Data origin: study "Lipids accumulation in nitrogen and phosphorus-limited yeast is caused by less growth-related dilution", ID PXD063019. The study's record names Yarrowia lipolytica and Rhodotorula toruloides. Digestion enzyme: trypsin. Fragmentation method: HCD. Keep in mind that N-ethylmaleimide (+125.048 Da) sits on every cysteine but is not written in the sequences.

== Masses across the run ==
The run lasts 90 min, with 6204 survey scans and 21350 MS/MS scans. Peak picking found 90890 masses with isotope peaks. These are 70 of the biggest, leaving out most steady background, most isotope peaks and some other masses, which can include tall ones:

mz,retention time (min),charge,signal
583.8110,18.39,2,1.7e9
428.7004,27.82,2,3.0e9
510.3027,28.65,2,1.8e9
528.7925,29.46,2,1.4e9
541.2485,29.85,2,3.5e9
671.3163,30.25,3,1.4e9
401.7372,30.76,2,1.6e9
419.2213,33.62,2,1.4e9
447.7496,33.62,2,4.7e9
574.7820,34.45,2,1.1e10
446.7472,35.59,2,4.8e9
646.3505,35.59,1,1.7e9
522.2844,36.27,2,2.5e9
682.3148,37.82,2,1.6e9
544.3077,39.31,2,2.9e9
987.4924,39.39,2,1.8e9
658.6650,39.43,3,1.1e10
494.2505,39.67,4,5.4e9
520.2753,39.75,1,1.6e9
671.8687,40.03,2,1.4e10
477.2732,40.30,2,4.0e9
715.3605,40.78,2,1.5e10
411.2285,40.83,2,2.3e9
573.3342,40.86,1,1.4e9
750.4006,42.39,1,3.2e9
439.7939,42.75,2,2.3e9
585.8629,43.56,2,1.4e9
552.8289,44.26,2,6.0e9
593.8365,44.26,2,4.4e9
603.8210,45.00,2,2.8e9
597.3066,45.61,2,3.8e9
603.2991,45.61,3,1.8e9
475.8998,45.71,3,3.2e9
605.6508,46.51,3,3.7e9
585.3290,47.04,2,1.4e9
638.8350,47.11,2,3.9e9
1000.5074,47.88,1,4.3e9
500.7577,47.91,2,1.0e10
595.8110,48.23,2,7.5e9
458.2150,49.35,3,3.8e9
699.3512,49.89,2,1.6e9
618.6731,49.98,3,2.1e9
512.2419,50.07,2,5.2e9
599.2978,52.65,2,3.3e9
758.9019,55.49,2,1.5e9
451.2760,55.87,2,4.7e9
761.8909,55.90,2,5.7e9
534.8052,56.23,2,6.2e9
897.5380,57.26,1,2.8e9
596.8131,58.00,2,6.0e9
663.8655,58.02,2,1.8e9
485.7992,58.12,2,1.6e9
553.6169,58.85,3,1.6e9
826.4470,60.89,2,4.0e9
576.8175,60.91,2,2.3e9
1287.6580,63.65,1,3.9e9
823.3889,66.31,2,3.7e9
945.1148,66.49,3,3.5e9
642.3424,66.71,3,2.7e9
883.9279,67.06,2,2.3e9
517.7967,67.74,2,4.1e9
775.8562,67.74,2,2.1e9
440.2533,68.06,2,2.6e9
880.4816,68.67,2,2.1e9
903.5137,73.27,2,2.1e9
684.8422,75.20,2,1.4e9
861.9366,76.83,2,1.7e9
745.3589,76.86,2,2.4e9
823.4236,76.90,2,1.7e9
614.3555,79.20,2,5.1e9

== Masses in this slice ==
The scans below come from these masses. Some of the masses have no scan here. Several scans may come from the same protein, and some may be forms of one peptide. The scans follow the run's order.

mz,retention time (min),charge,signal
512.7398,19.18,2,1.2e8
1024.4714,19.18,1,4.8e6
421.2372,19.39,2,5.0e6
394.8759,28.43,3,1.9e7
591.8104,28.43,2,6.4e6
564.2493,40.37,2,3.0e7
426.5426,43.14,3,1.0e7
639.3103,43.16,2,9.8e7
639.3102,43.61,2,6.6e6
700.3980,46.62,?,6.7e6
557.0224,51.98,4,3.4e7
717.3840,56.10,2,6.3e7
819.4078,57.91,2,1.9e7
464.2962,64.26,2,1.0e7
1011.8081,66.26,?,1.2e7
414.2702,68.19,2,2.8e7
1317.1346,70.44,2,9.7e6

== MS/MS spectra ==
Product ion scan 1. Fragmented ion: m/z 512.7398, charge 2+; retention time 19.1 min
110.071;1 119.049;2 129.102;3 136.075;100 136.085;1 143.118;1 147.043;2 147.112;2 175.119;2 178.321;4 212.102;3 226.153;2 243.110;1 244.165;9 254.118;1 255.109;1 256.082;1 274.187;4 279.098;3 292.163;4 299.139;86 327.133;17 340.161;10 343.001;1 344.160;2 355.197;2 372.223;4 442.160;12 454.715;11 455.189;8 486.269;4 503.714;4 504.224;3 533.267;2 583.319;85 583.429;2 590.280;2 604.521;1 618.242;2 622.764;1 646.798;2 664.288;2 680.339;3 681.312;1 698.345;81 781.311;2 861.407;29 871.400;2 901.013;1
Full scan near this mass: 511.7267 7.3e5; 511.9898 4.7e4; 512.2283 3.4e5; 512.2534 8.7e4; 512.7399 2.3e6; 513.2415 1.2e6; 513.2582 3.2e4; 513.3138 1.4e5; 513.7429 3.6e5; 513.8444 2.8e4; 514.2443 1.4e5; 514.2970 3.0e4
Fragment annotation: immonium Y (136.075), a2+ (299.139), y5+ (583.319), y6+ (698.345), y7+ (861.407), b2+ (327.133), b3+ (442.160), internal PNQ (340.161), y2+ (244.165), internal DPNQ (455.189), y5++ (292.163), y4+ (486.269), y3+ (372.223), internal YD (279.098), parent-NH3++ (504.224), internal PN (212.102), y1-H2O+ (129.102), y6-H2O+ (680.339), y1+ (147.112), y2-H2O+ (226.153), b6+ (781.311), y3-NH3+ (355.197), y6-NH3+ (681.312), internal NQ (243.110)
Possible sequences:
1. YYDPNQPK | 99%

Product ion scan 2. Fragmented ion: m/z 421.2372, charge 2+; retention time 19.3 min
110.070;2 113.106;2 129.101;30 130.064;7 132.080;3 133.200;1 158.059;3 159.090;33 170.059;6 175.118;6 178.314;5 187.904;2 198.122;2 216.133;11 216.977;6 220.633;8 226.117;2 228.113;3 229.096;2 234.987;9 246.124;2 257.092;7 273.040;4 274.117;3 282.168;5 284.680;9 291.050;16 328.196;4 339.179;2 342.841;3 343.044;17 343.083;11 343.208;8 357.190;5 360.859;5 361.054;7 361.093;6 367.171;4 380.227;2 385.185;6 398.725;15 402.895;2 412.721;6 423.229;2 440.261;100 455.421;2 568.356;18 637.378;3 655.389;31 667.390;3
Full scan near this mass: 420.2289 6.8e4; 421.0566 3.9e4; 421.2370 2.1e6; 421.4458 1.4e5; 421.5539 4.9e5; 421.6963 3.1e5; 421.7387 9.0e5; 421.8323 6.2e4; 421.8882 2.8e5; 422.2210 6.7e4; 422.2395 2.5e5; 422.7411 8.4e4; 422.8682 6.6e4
Fragment annotation: y4+ (440.261), immonium W (159.090), y6+ (655.389), y5+ (568.356), internal SK (216.133), y5++ (284.680), y3+ (343.208), y4++ (220.633), parent-NH3++ (412.721), b3-NH3+ (385.185), y1+ (175.118), y6++ (328.196), y6-H2O+ (637.378), b2+ (274.117), a2+ (246.124), y4-NH3+ (423.229), internal SK-H2O (198.122)
Possible sequences:
1. WSKPPAR | 99%

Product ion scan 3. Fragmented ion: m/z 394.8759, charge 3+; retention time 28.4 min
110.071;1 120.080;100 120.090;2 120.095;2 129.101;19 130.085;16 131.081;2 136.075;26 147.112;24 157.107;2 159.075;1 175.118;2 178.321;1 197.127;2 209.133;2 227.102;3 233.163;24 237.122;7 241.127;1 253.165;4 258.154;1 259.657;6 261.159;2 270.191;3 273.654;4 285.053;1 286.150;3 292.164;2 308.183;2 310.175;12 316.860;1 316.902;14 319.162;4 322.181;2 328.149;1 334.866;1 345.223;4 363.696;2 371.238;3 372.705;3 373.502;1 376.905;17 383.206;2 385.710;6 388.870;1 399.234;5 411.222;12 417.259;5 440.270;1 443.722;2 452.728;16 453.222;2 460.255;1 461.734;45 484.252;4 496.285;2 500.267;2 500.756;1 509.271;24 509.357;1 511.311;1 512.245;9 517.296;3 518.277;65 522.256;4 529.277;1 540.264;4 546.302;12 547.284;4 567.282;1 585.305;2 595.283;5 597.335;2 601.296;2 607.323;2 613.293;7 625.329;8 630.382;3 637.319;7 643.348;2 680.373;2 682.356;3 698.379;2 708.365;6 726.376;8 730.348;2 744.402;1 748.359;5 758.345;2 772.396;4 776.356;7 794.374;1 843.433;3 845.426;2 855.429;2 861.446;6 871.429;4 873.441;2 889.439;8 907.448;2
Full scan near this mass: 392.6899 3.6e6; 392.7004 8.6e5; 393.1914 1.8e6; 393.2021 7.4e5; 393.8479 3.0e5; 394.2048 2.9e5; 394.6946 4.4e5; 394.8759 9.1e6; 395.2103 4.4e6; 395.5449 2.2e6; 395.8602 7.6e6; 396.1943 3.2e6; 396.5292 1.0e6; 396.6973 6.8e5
Fragment annotation: immonium F (120.080), y8++ (518.277), y7++ (461.734), immonium Y (136.075), y8-H2O++ (509.271), a2+ (233.163), y1+ (147.112), y1-H2O+ (129.101), y7-H2O++ (452.728), y1-NH3+ (130.085), y3+ (411.222), b4+ (546.302), y2+ (310.175), internal REPE (512.245), y5+ (637.319), internal IRE (399.234), b3+ (417.259), b4++ (273.654), y4-H2O+ (522.256), y4+ (540.264), y5++ (319.162), b6+ (772.396), internal RE (286.150), internal EP (227.102), internal IR (270.191), internal IREP (496.285), y7-NH3++ (453.222), b5++ (322.181), b7-H2O+ (855.429), b5+ (643.348), y2-H2O+ (292.164), b7+ (873.441), b3++ (209.133), b2+ (261.159), parent-H2O+++ (388.870), b4-NH3+ (529.277), internal RE-CO (258.154), internal PET (328.149), a6+ (744.402)
Possible sequences:
1. FIREPETYK | 99%

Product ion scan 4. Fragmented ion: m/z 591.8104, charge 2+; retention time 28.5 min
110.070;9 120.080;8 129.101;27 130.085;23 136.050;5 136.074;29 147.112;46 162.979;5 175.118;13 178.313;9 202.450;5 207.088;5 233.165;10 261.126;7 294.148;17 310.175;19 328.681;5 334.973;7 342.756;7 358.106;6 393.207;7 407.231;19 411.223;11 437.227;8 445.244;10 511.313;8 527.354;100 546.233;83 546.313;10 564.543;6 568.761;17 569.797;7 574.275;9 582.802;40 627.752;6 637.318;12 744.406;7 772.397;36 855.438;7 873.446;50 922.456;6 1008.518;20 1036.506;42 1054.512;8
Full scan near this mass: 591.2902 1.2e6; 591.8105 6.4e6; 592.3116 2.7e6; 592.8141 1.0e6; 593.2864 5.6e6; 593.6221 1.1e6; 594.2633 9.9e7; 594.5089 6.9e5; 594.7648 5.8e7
The same neutral mass as scan 3, at another charge and at about the same time. The peaks in common include scan 3's b6+, b7+, y1+, y2+, y3+ and y5+.
Fragment annotation: b7+ (873.446), y1+ (147.112), b8+ (1036.506), parent-H2O++ (582.802), b6+ (772.397), immonium Y (136.074), y1-H2O+ (129.101), y1-NH3+ (130.085), a8+ (1008.518), y2+ (310.175), y5+ (637.318), y3+ (411.223), a2+ (233.165), immonium F (120.080), b7++ (437.227), b7-H2O+ (855.438), a6+ (744.406), y7+ (922.456)
Possible sequences:
1. FIREPETYK | 98%

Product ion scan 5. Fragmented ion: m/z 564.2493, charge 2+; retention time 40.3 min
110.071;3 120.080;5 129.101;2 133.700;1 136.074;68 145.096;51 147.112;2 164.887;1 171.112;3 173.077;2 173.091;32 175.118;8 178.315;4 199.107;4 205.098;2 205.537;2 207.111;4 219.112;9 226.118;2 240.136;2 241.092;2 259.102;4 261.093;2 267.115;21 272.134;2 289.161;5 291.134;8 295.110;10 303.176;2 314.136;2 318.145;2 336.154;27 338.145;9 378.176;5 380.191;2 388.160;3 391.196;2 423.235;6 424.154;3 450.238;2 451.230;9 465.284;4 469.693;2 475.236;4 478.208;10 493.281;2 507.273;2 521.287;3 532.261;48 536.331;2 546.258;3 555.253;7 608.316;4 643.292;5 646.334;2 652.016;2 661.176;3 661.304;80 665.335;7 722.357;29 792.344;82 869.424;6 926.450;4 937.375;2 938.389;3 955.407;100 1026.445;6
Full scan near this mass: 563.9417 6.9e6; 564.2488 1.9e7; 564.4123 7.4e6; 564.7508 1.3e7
Fragment annotation: y7+ (955.407), y6+ (792.344), y5+ (661.304), immonium Y (136.074), a2+ (145.096), y4+ (532.261), b2+ (173.091), b3+ (336.154), internal YM-CO (267.115), internal YM (295.110), y7++ (478.208), y1+ (175.118), y8+ (1026.445), y2+ (289.161), y5-H2O+ (643.292), y3+ (475.236), y7-NH3+ (938.389), internal YME (424.154), y6-NH3++ (388.160), b3-H2O+ (318.145), y2-NH3+ (272.134), y7-NH3++ (469.693)
Possible sequences:
1. TAYMEGWNR | 99%
Another precursor seems to contribute: SGGGFGGSAFAGR, 2+, precursor 564.26. Ions: b4+ (259.102), y3+ (303.176), y6+ (608.316), y7+ (665.335), y8+ (722.357), y9+ (869.424), y10+ (926.450)

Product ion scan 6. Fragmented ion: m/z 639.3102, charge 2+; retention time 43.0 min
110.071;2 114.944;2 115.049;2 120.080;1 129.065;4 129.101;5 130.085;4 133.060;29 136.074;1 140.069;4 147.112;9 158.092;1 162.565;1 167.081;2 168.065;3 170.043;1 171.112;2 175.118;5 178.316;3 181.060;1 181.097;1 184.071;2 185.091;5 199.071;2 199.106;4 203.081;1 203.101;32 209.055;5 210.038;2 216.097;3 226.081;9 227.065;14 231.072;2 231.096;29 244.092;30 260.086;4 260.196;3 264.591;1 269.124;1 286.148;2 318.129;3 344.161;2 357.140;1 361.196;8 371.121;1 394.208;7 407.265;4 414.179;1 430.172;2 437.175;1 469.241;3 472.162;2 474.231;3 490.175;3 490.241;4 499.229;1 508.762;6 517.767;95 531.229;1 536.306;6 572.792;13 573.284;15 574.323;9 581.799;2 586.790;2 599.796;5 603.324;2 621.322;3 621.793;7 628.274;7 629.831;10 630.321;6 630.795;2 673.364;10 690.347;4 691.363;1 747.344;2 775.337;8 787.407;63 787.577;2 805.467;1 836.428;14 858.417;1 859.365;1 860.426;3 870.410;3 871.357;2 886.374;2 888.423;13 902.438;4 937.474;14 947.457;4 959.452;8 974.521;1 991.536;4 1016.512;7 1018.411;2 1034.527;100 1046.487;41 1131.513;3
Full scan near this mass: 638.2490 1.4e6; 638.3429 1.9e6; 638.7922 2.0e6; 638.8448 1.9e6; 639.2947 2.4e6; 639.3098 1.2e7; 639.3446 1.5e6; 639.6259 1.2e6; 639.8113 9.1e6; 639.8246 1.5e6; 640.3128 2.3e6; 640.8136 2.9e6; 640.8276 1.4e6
Fragment annotation: y8+ (1034.527), y8++ (517.767), b2+ (244.092), y9-NH3++ (573.284), y6+ (836.428), b2-NH3+ (227.065), y7+ (937.474), y9-H2O++ (572.792), y5+ (673.364), y1+ (147.112), b2-H2O+ (226.081), internal PTYHEF (775.337), y8-H2O+ (1016.512), internal PTYHE (628.274), y4+ (536.306), y8-H2O++ (508.762), y1-H2O+ (129.101), y1-NH3+ (130.085), y3+ (407.265), internal PT (199.106), y2+ (260.196), b9+ (1131.513), y7++ (469.241), a2+ (216.097), parent-NH3++ (630.795), internal YHE (430.172), internal PT-CO (171.112), immonium H (110.071), y9++ (581.799), b7+ (871.357), immonium F (120.080), internal PT-H2O (181.097), internal PTYH (499.229), immonium Y (136.074)
Possible sequences:
1. DQPTYHEFLK | 99%
Another precursor seems to contribute: TESGDPSIEWR, 2+, precursor 638.79. Ions: y1+ (175.118), b2+ (231.096), b3+ (318.129), y2+ (361.196), b5+ (490.175), y3+ (490.241), y4+ (603.324), y6+ (787.407), y7+ (902.438), y8+ (959.452), y9+ (1046.487)

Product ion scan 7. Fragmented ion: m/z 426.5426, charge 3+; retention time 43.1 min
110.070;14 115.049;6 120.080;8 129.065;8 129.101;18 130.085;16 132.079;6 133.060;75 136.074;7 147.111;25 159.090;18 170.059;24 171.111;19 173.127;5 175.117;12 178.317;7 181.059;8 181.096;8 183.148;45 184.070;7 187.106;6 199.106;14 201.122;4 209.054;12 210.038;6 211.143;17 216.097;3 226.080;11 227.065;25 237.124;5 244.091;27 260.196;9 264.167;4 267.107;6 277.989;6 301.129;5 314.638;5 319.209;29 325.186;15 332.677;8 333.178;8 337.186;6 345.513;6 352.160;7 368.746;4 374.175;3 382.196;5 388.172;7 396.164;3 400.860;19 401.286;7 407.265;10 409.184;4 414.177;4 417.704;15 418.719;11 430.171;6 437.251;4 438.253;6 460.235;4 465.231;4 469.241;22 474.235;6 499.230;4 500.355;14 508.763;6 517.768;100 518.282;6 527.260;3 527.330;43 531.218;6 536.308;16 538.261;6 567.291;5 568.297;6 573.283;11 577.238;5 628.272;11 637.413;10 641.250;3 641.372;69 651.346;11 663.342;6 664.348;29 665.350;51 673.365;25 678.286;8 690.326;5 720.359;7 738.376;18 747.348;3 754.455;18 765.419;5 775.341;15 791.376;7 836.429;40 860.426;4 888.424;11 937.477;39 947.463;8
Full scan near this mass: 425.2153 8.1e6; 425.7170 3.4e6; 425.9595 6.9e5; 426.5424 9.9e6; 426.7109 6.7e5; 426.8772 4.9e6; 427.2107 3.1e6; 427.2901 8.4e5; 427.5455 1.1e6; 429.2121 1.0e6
Same neutral mass as scan 6, in a different charge state and at about the same time. Shared peaks include scan 6's y2+, y3+, y4+, y5+, y6+, y7+, y7++ and y8++.
Fragment annotation: y8++ (517.768), y6+ (836.429), y7+ (937.477), b2+ (244.091), y5+ (673.365), y1+ (147.111), b2-NH3+ (227.065), y7++ (469.241), y1-H2O+ (129.101), y1-NH3+ (130.085), y4+ (536.308), internal PTYHEF (775.341), immonium H (110.070), b2-H2O+ (226.080), y9-NH3++ (573.283), y6++ (418.719), internal PTYHE (628.272), y3+ (407.265), y2+ (260.196), immonium F (120.080), immonium Y (136.074), y5++ (337.186), internal TYHE (531.218), y8-H2O++ (508.763), internal YHE (430.171), y8+++ (345.513), internal YHEF (577.238), internal PTYH (499.230), internal HEF (414.177), y7-H2O++ (460.235), internal HEFL (527.260), a2+ (216.097), internal HEF-H2O (396.164)
Possible sequences:
1. DQPTYHEFLK | 99%

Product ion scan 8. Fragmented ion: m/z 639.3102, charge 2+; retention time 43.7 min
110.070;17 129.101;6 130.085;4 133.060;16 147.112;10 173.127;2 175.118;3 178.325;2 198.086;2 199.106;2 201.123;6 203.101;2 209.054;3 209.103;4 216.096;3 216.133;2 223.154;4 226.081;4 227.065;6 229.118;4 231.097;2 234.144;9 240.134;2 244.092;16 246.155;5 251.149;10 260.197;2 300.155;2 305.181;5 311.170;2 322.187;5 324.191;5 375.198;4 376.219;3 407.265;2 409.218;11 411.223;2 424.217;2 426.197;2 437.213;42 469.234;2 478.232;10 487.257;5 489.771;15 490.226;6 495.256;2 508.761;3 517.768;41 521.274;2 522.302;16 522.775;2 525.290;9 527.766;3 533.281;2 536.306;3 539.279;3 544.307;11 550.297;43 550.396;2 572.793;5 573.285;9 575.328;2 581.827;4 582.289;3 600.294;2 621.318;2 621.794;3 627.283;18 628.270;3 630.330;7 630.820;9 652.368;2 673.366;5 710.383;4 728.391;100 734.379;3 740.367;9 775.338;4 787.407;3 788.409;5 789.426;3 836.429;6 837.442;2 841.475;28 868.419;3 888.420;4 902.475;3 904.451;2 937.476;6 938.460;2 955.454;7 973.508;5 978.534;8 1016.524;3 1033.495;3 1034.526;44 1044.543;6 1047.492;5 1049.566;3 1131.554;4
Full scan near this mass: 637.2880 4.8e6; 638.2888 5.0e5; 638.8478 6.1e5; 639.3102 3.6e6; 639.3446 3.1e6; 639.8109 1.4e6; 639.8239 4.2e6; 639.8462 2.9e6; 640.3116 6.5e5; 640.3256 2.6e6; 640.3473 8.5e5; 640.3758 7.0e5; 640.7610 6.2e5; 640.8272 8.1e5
Same precursor as scan 6. Shared peaks include that scan's y2+, y3+, y4+, y5+, y6+, y7+, y8+ and y8++.
Fragment annotation: y8+ (1034.526), y8++ (517.768), immonium H (110.070), b2+ (244.092), y1+ (147.112), y9-NH3++ (573.285), y6+ (836.429), b2-NH3+ (227.065), internal QPTY (490.226), y1-H2O+ (129.101), y7+ (937.476), y5+ (673.366), y9-H2O++ (572.793), y1-NH3+ (130.085), internal PTYHEF (775.338), b2-H2O+ (226.081), y8-H2O+ (1016.524), a2+ (216.096), y8-H2O++ (508.761), y4+ (536.306), internal PTYHE (628.270), y2+ (260.197), y3+ (407.265)
Possible sequences:
1. DQPTYHEFLK | 99%

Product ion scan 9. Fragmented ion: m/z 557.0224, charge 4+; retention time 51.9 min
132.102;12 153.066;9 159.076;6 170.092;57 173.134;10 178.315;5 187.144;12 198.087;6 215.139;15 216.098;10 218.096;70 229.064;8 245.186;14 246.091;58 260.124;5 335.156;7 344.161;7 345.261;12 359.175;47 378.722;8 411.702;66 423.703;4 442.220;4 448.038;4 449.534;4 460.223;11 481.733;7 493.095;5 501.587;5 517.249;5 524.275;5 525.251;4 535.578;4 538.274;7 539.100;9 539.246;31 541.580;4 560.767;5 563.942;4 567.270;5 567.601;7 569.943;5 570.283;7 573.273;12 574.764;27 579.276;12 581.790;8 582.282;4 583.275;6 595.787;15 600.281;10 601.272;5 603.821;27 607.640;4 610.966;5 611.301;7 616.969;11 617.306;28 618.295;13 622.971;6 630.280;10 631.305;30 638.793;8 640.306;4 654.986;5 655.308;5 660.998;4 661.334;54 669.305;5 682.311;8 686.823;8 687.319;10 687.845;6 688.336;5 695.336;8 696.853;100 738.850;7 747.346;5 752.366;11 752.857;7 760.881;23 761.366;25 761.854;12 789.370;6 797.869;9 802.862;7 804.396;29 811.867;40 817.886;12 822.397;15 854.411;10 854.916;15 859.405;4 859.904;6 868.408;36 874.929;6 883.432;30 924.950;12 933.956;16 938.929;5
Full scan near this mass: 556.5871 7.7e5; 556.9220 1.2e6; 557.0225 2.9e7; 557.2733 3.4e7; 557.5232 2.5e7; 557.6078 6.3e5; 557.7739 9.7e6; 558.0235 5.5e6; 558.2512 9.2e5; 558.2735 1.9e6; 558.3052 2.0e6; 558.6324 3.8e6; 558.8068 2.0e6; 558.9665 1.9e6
Fragment annotation: nothing assigned
Possible sequences: none found

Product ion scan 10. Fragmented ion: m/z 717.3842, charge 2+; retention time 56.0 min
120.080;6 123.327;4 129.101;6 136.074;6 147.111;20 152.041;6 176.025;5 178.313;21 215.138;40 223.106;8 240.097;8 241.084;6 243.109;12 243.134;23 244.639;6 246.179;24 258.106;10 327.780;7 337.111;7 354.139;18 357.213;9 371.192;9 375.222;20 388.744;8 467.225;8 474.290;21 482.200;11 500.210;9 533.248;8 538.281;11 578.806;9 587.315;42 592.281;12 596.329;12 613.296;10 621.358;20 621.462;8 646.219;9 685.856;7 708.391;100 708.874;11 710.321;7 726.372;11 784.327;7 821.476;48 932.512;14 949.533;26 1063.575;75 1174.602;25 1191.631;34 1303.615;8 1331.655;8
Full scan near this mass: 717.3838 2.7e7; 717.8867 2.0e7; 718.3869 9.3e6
Fragment annotation: y6+ (708.391), y9+ (1063.575), y7+ (821.476), y10-H2O++ (587.315), a2+ (215.138), y10+ (1191.631), y8+ (949.533), y10-NH3+ (1174.602), y2+ (246.179), b2+ (243.134), y4+ (474.290), y3+ (375.222), y1+ (147.111), y5+ (621.358), y8-NH3+ (932.512), internal QN (243.109), b6+ (726.372), parent-NH3++ (708.874), internal EQ (258.106), b5+ (613.296), internal EQNQ (500.210), b3+ (371.192), y3-H2O+ (357.213), internal EQ-H2O (240.097), b4-H2O+ (467.225), y1-H2O+ (129.101), immonium F (120.080)
Possible sequences:
1. IEQNQISFVEVK | 99%

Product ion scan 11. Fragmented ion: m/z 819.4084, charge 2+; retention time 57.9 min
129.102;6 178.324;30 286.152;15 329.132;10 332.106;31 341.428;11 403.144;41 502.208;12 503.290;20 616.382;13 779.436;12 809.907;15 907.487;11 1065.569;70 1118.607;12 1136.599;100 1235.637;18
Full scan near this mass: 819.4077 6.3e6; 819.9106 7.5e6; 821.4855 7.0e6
Fragment annotation: y10+ (1136.599), y9+ (1065.569), b4+ (403.144), b3+ (332.106), y4+ (503.290), y5+ (616.382), y6+ (779.436), b5+ (502.208), y10-H2O+ (1118.607), y7+ (907.487)
Possible sequences:
1. TDDAVAGTQYITNLR | 99%

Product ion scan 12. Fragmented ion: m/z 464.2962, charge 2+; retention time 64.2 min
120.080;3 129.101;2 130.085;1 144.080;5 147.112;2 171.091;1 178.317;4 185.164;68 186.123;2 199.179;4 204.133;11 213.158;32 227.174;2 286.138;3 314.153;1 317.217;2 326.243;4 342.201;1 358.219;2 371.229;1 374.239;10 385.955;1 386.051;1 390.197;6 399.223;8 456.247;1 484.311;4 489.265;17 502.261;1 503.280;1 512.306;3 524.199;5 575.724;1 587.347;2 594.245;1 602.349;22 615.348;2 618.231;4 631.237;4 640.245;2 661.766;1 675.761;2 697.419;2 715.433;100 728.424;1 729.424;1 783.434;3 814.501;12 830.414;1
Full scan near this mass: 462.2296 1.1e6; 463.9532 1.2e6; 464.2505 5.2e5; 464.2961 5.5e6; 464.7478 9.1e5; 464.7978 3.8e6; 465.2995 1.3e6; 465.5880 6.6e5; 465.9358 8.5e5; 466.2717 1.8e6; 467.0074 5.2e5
Fragment annotation: y7+ (715.433), a2+ (185.164), b2+ (213.158), y6+ (602.349), y5+ (489.265), y8+ (814.501), y2+ (204.133), y4+ (374.239), internal LIN[Deamidated]G (399.223), internal LI-CO (199.179), b3+ (326.243), internal IN[Deamidated]G (286.138), internal LI (227.174), y1+ (147.112), y1-H2O+ (129.101), y7++ (358.219), y3+ (317.217), y2-H2O+ (186.123), internal LIN[Deamidated] (342.201), y1-NH3+ (130.085)
Possible sequences:
1. LVLIN[Deamidated]GIGK | 99%

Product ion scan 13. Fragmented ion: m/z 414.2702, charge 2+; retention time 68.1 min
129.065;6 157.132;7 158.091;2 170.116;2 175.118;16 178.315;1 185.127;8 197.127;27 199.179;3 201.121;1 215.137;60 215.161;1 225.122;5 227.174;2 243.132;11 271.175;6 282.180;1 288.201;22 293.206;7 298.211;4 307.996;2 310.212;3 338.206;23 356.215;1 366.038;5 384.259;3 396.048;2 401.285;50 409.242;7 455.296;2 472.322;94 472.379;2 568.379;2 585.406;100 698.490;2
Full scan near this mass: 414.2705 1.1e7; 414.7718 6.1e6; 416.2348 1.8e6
Fragment annotation: y5+ (585.406), y4+ (472.322), a2+ (215.137), y3+ (401.285), b3-H2O+ (338.206), y2+ (288.201), y1+ (175.118), b2+ (243.132), internal LA (185.127), internal LA-CO (157.132), y5++ (293.206), b4-H2O+ (409.242), y2-NH3+ (271.175), b2-H2O+ (225.122), internal ILA (298.211), internal IL-CO (199.179), y3-NH3+ (384.259), y6+ (698.490), internal IL (227.174), y5-NH3+ (568.379), y1-NH3+ (158.091), y4-NH3+ (455.296), b3+ (356.215)
Possible sequences:
1. EILALLR | 70%
2. ELLALLR | 25%
The sequence fits with Ile and with Leu.

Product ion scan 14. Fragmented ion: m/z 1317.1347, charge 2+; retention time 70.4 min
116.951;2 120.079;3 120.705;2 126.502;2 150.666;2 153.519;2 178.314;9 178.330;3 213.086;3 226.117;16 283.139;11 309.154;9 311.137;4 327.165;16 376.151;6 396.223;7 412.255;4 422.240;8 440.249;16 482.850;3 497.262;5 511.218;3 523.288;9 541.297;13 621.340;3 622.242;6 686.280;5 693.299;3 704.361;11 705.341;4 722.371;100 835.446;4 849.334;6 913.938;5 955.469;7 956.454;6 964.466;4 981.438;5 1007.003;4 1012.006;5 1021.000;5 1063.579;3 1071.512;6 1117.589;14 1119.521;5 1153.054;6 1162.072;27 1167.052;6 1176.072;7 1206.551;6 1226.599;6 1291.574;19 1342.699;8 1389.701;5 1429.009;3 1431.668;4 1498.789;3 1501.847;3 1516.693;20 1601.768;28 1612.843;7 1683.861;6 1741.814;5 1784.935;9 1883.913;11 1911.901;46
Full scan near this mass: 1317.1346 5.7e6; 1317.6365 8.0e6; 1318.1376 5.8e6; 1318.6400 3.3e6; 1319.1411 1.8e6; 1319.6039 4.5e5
Fragment annotation: y6+ (722.371), b16+ (1911.901), y20++ (1162.072), b12+ (1516.693), b10+ (1291.574), internal IPQT (440.249), internal PQ (226.117), internal PQT (327.165), y10+ (1117.589), internal PQTLT (541.297), y6-H2O+ (704.361), a16+ (1883.913), a2+ (283.139), y16+ (1784.935), internal PQT-H2O (309.154), y12+ (1342.699), b20++ (1176.072), internal PQGI (396.223), y14+ (1612.843), internal YPD (376.151), y15+ (1683.861), b20-H2O++ (1167.052), b16++ (956.454), b21++ (1226.599), b6+ (849.334), y20-H2O++ (1153.054), b14+ (1741.814), b19++ (1119.521), b5+ (686.280), y4+ (497.262), y7+ (835.446), y6-NH3+ (705.341), b2+ (311.137), internal PD (213.086), y13+ (1498.789), internal PQPQGI (621.340), immonium F (120.079)
Possible sequences:
1. FYPDYYTANRPQPQGIPQTLTY | 99%

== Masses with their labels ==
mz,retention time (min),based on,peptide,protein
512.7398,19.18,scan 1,YYDPNQPK,Copper radical oxidase (A0A0K3CJF1)
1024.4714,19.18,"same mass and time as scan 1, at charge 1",YYDPNQPK,Copper radical oxidase (A0A0K3CJF1)
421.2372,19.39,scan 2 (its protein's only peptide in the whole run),WSKPPAR,FGENESH: predicted gene_10.80 protein (A0A0K3CL19) (rests on one peptide)
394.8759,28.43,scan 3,FIREPETYK,Histone deacetylase interacting domain-containing protein (A0A2T0A540)
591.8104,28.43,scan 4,FIREPETYK,Histone deacetylase interacting domain-containing protein (A0A2T0A540)
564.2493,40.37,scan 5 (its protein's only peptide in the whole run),TAYMEGWNR,Putative DNA mismatch repair protein (A0A0K3CPV9) (rests on one peptide)
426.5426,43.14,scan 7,DQPTYHEFLK,Histone deacetylase interacting domain-containing protein (A0A2T0A540)
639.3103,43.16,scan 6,DQPTYHEFLK,Histone deacetylase interacting domain-containing protein (A0A2T0A540)
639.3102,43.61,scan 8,DQPTYHEFLK,Histone deacetylase interacting domain-containing protein (A0A2T0A540)
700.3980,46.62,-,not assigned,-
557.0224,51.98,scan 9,not assigned,-
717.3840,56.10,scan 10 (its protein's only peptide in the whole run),IEQNQISFVEVK,Translation machinery-associated protein 22 (A0A2T0A5C5) (rests on one peptide)
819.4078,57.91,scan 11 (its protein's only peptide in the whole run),TDDAVAGTQYITNLR,RHTO0S07e05930g1_1 (A0A061B7T9) (rests on one peptide)
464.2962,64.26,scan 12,LVLIN[Deamidated]GIGK,Copper radical oxidase (A0A0K3CJF1)
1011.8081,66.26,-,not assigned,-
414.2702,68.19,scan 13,EILALLR (I or L uncertain),Histone deacetylase interacting domain-containing protein (A0A2T0A540)
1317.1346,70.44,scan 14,FYPDYYTANRPQPQGIPQTLTY,Copper radical oxidase (A0A0K3CJF1)

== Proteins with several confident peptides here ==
- Scans 1, 12 and 14: 3 peptides of Copper radical oxidase (FGENESH: predicted gene_8.361, A0A0K3CJF1). These scans cover residues 349-357, 383-390 and 449-470 of its 658 residues.
- Scans 3, 4, 6, 7, 8 and 13: 3 peptides of Histone deacetylase interacting domain-containing protein (AAT19DRAFT_15878, A0A2T0A540). These scans cover residues 258-266, 501-510 and 1214-1220 of its 1481 residues.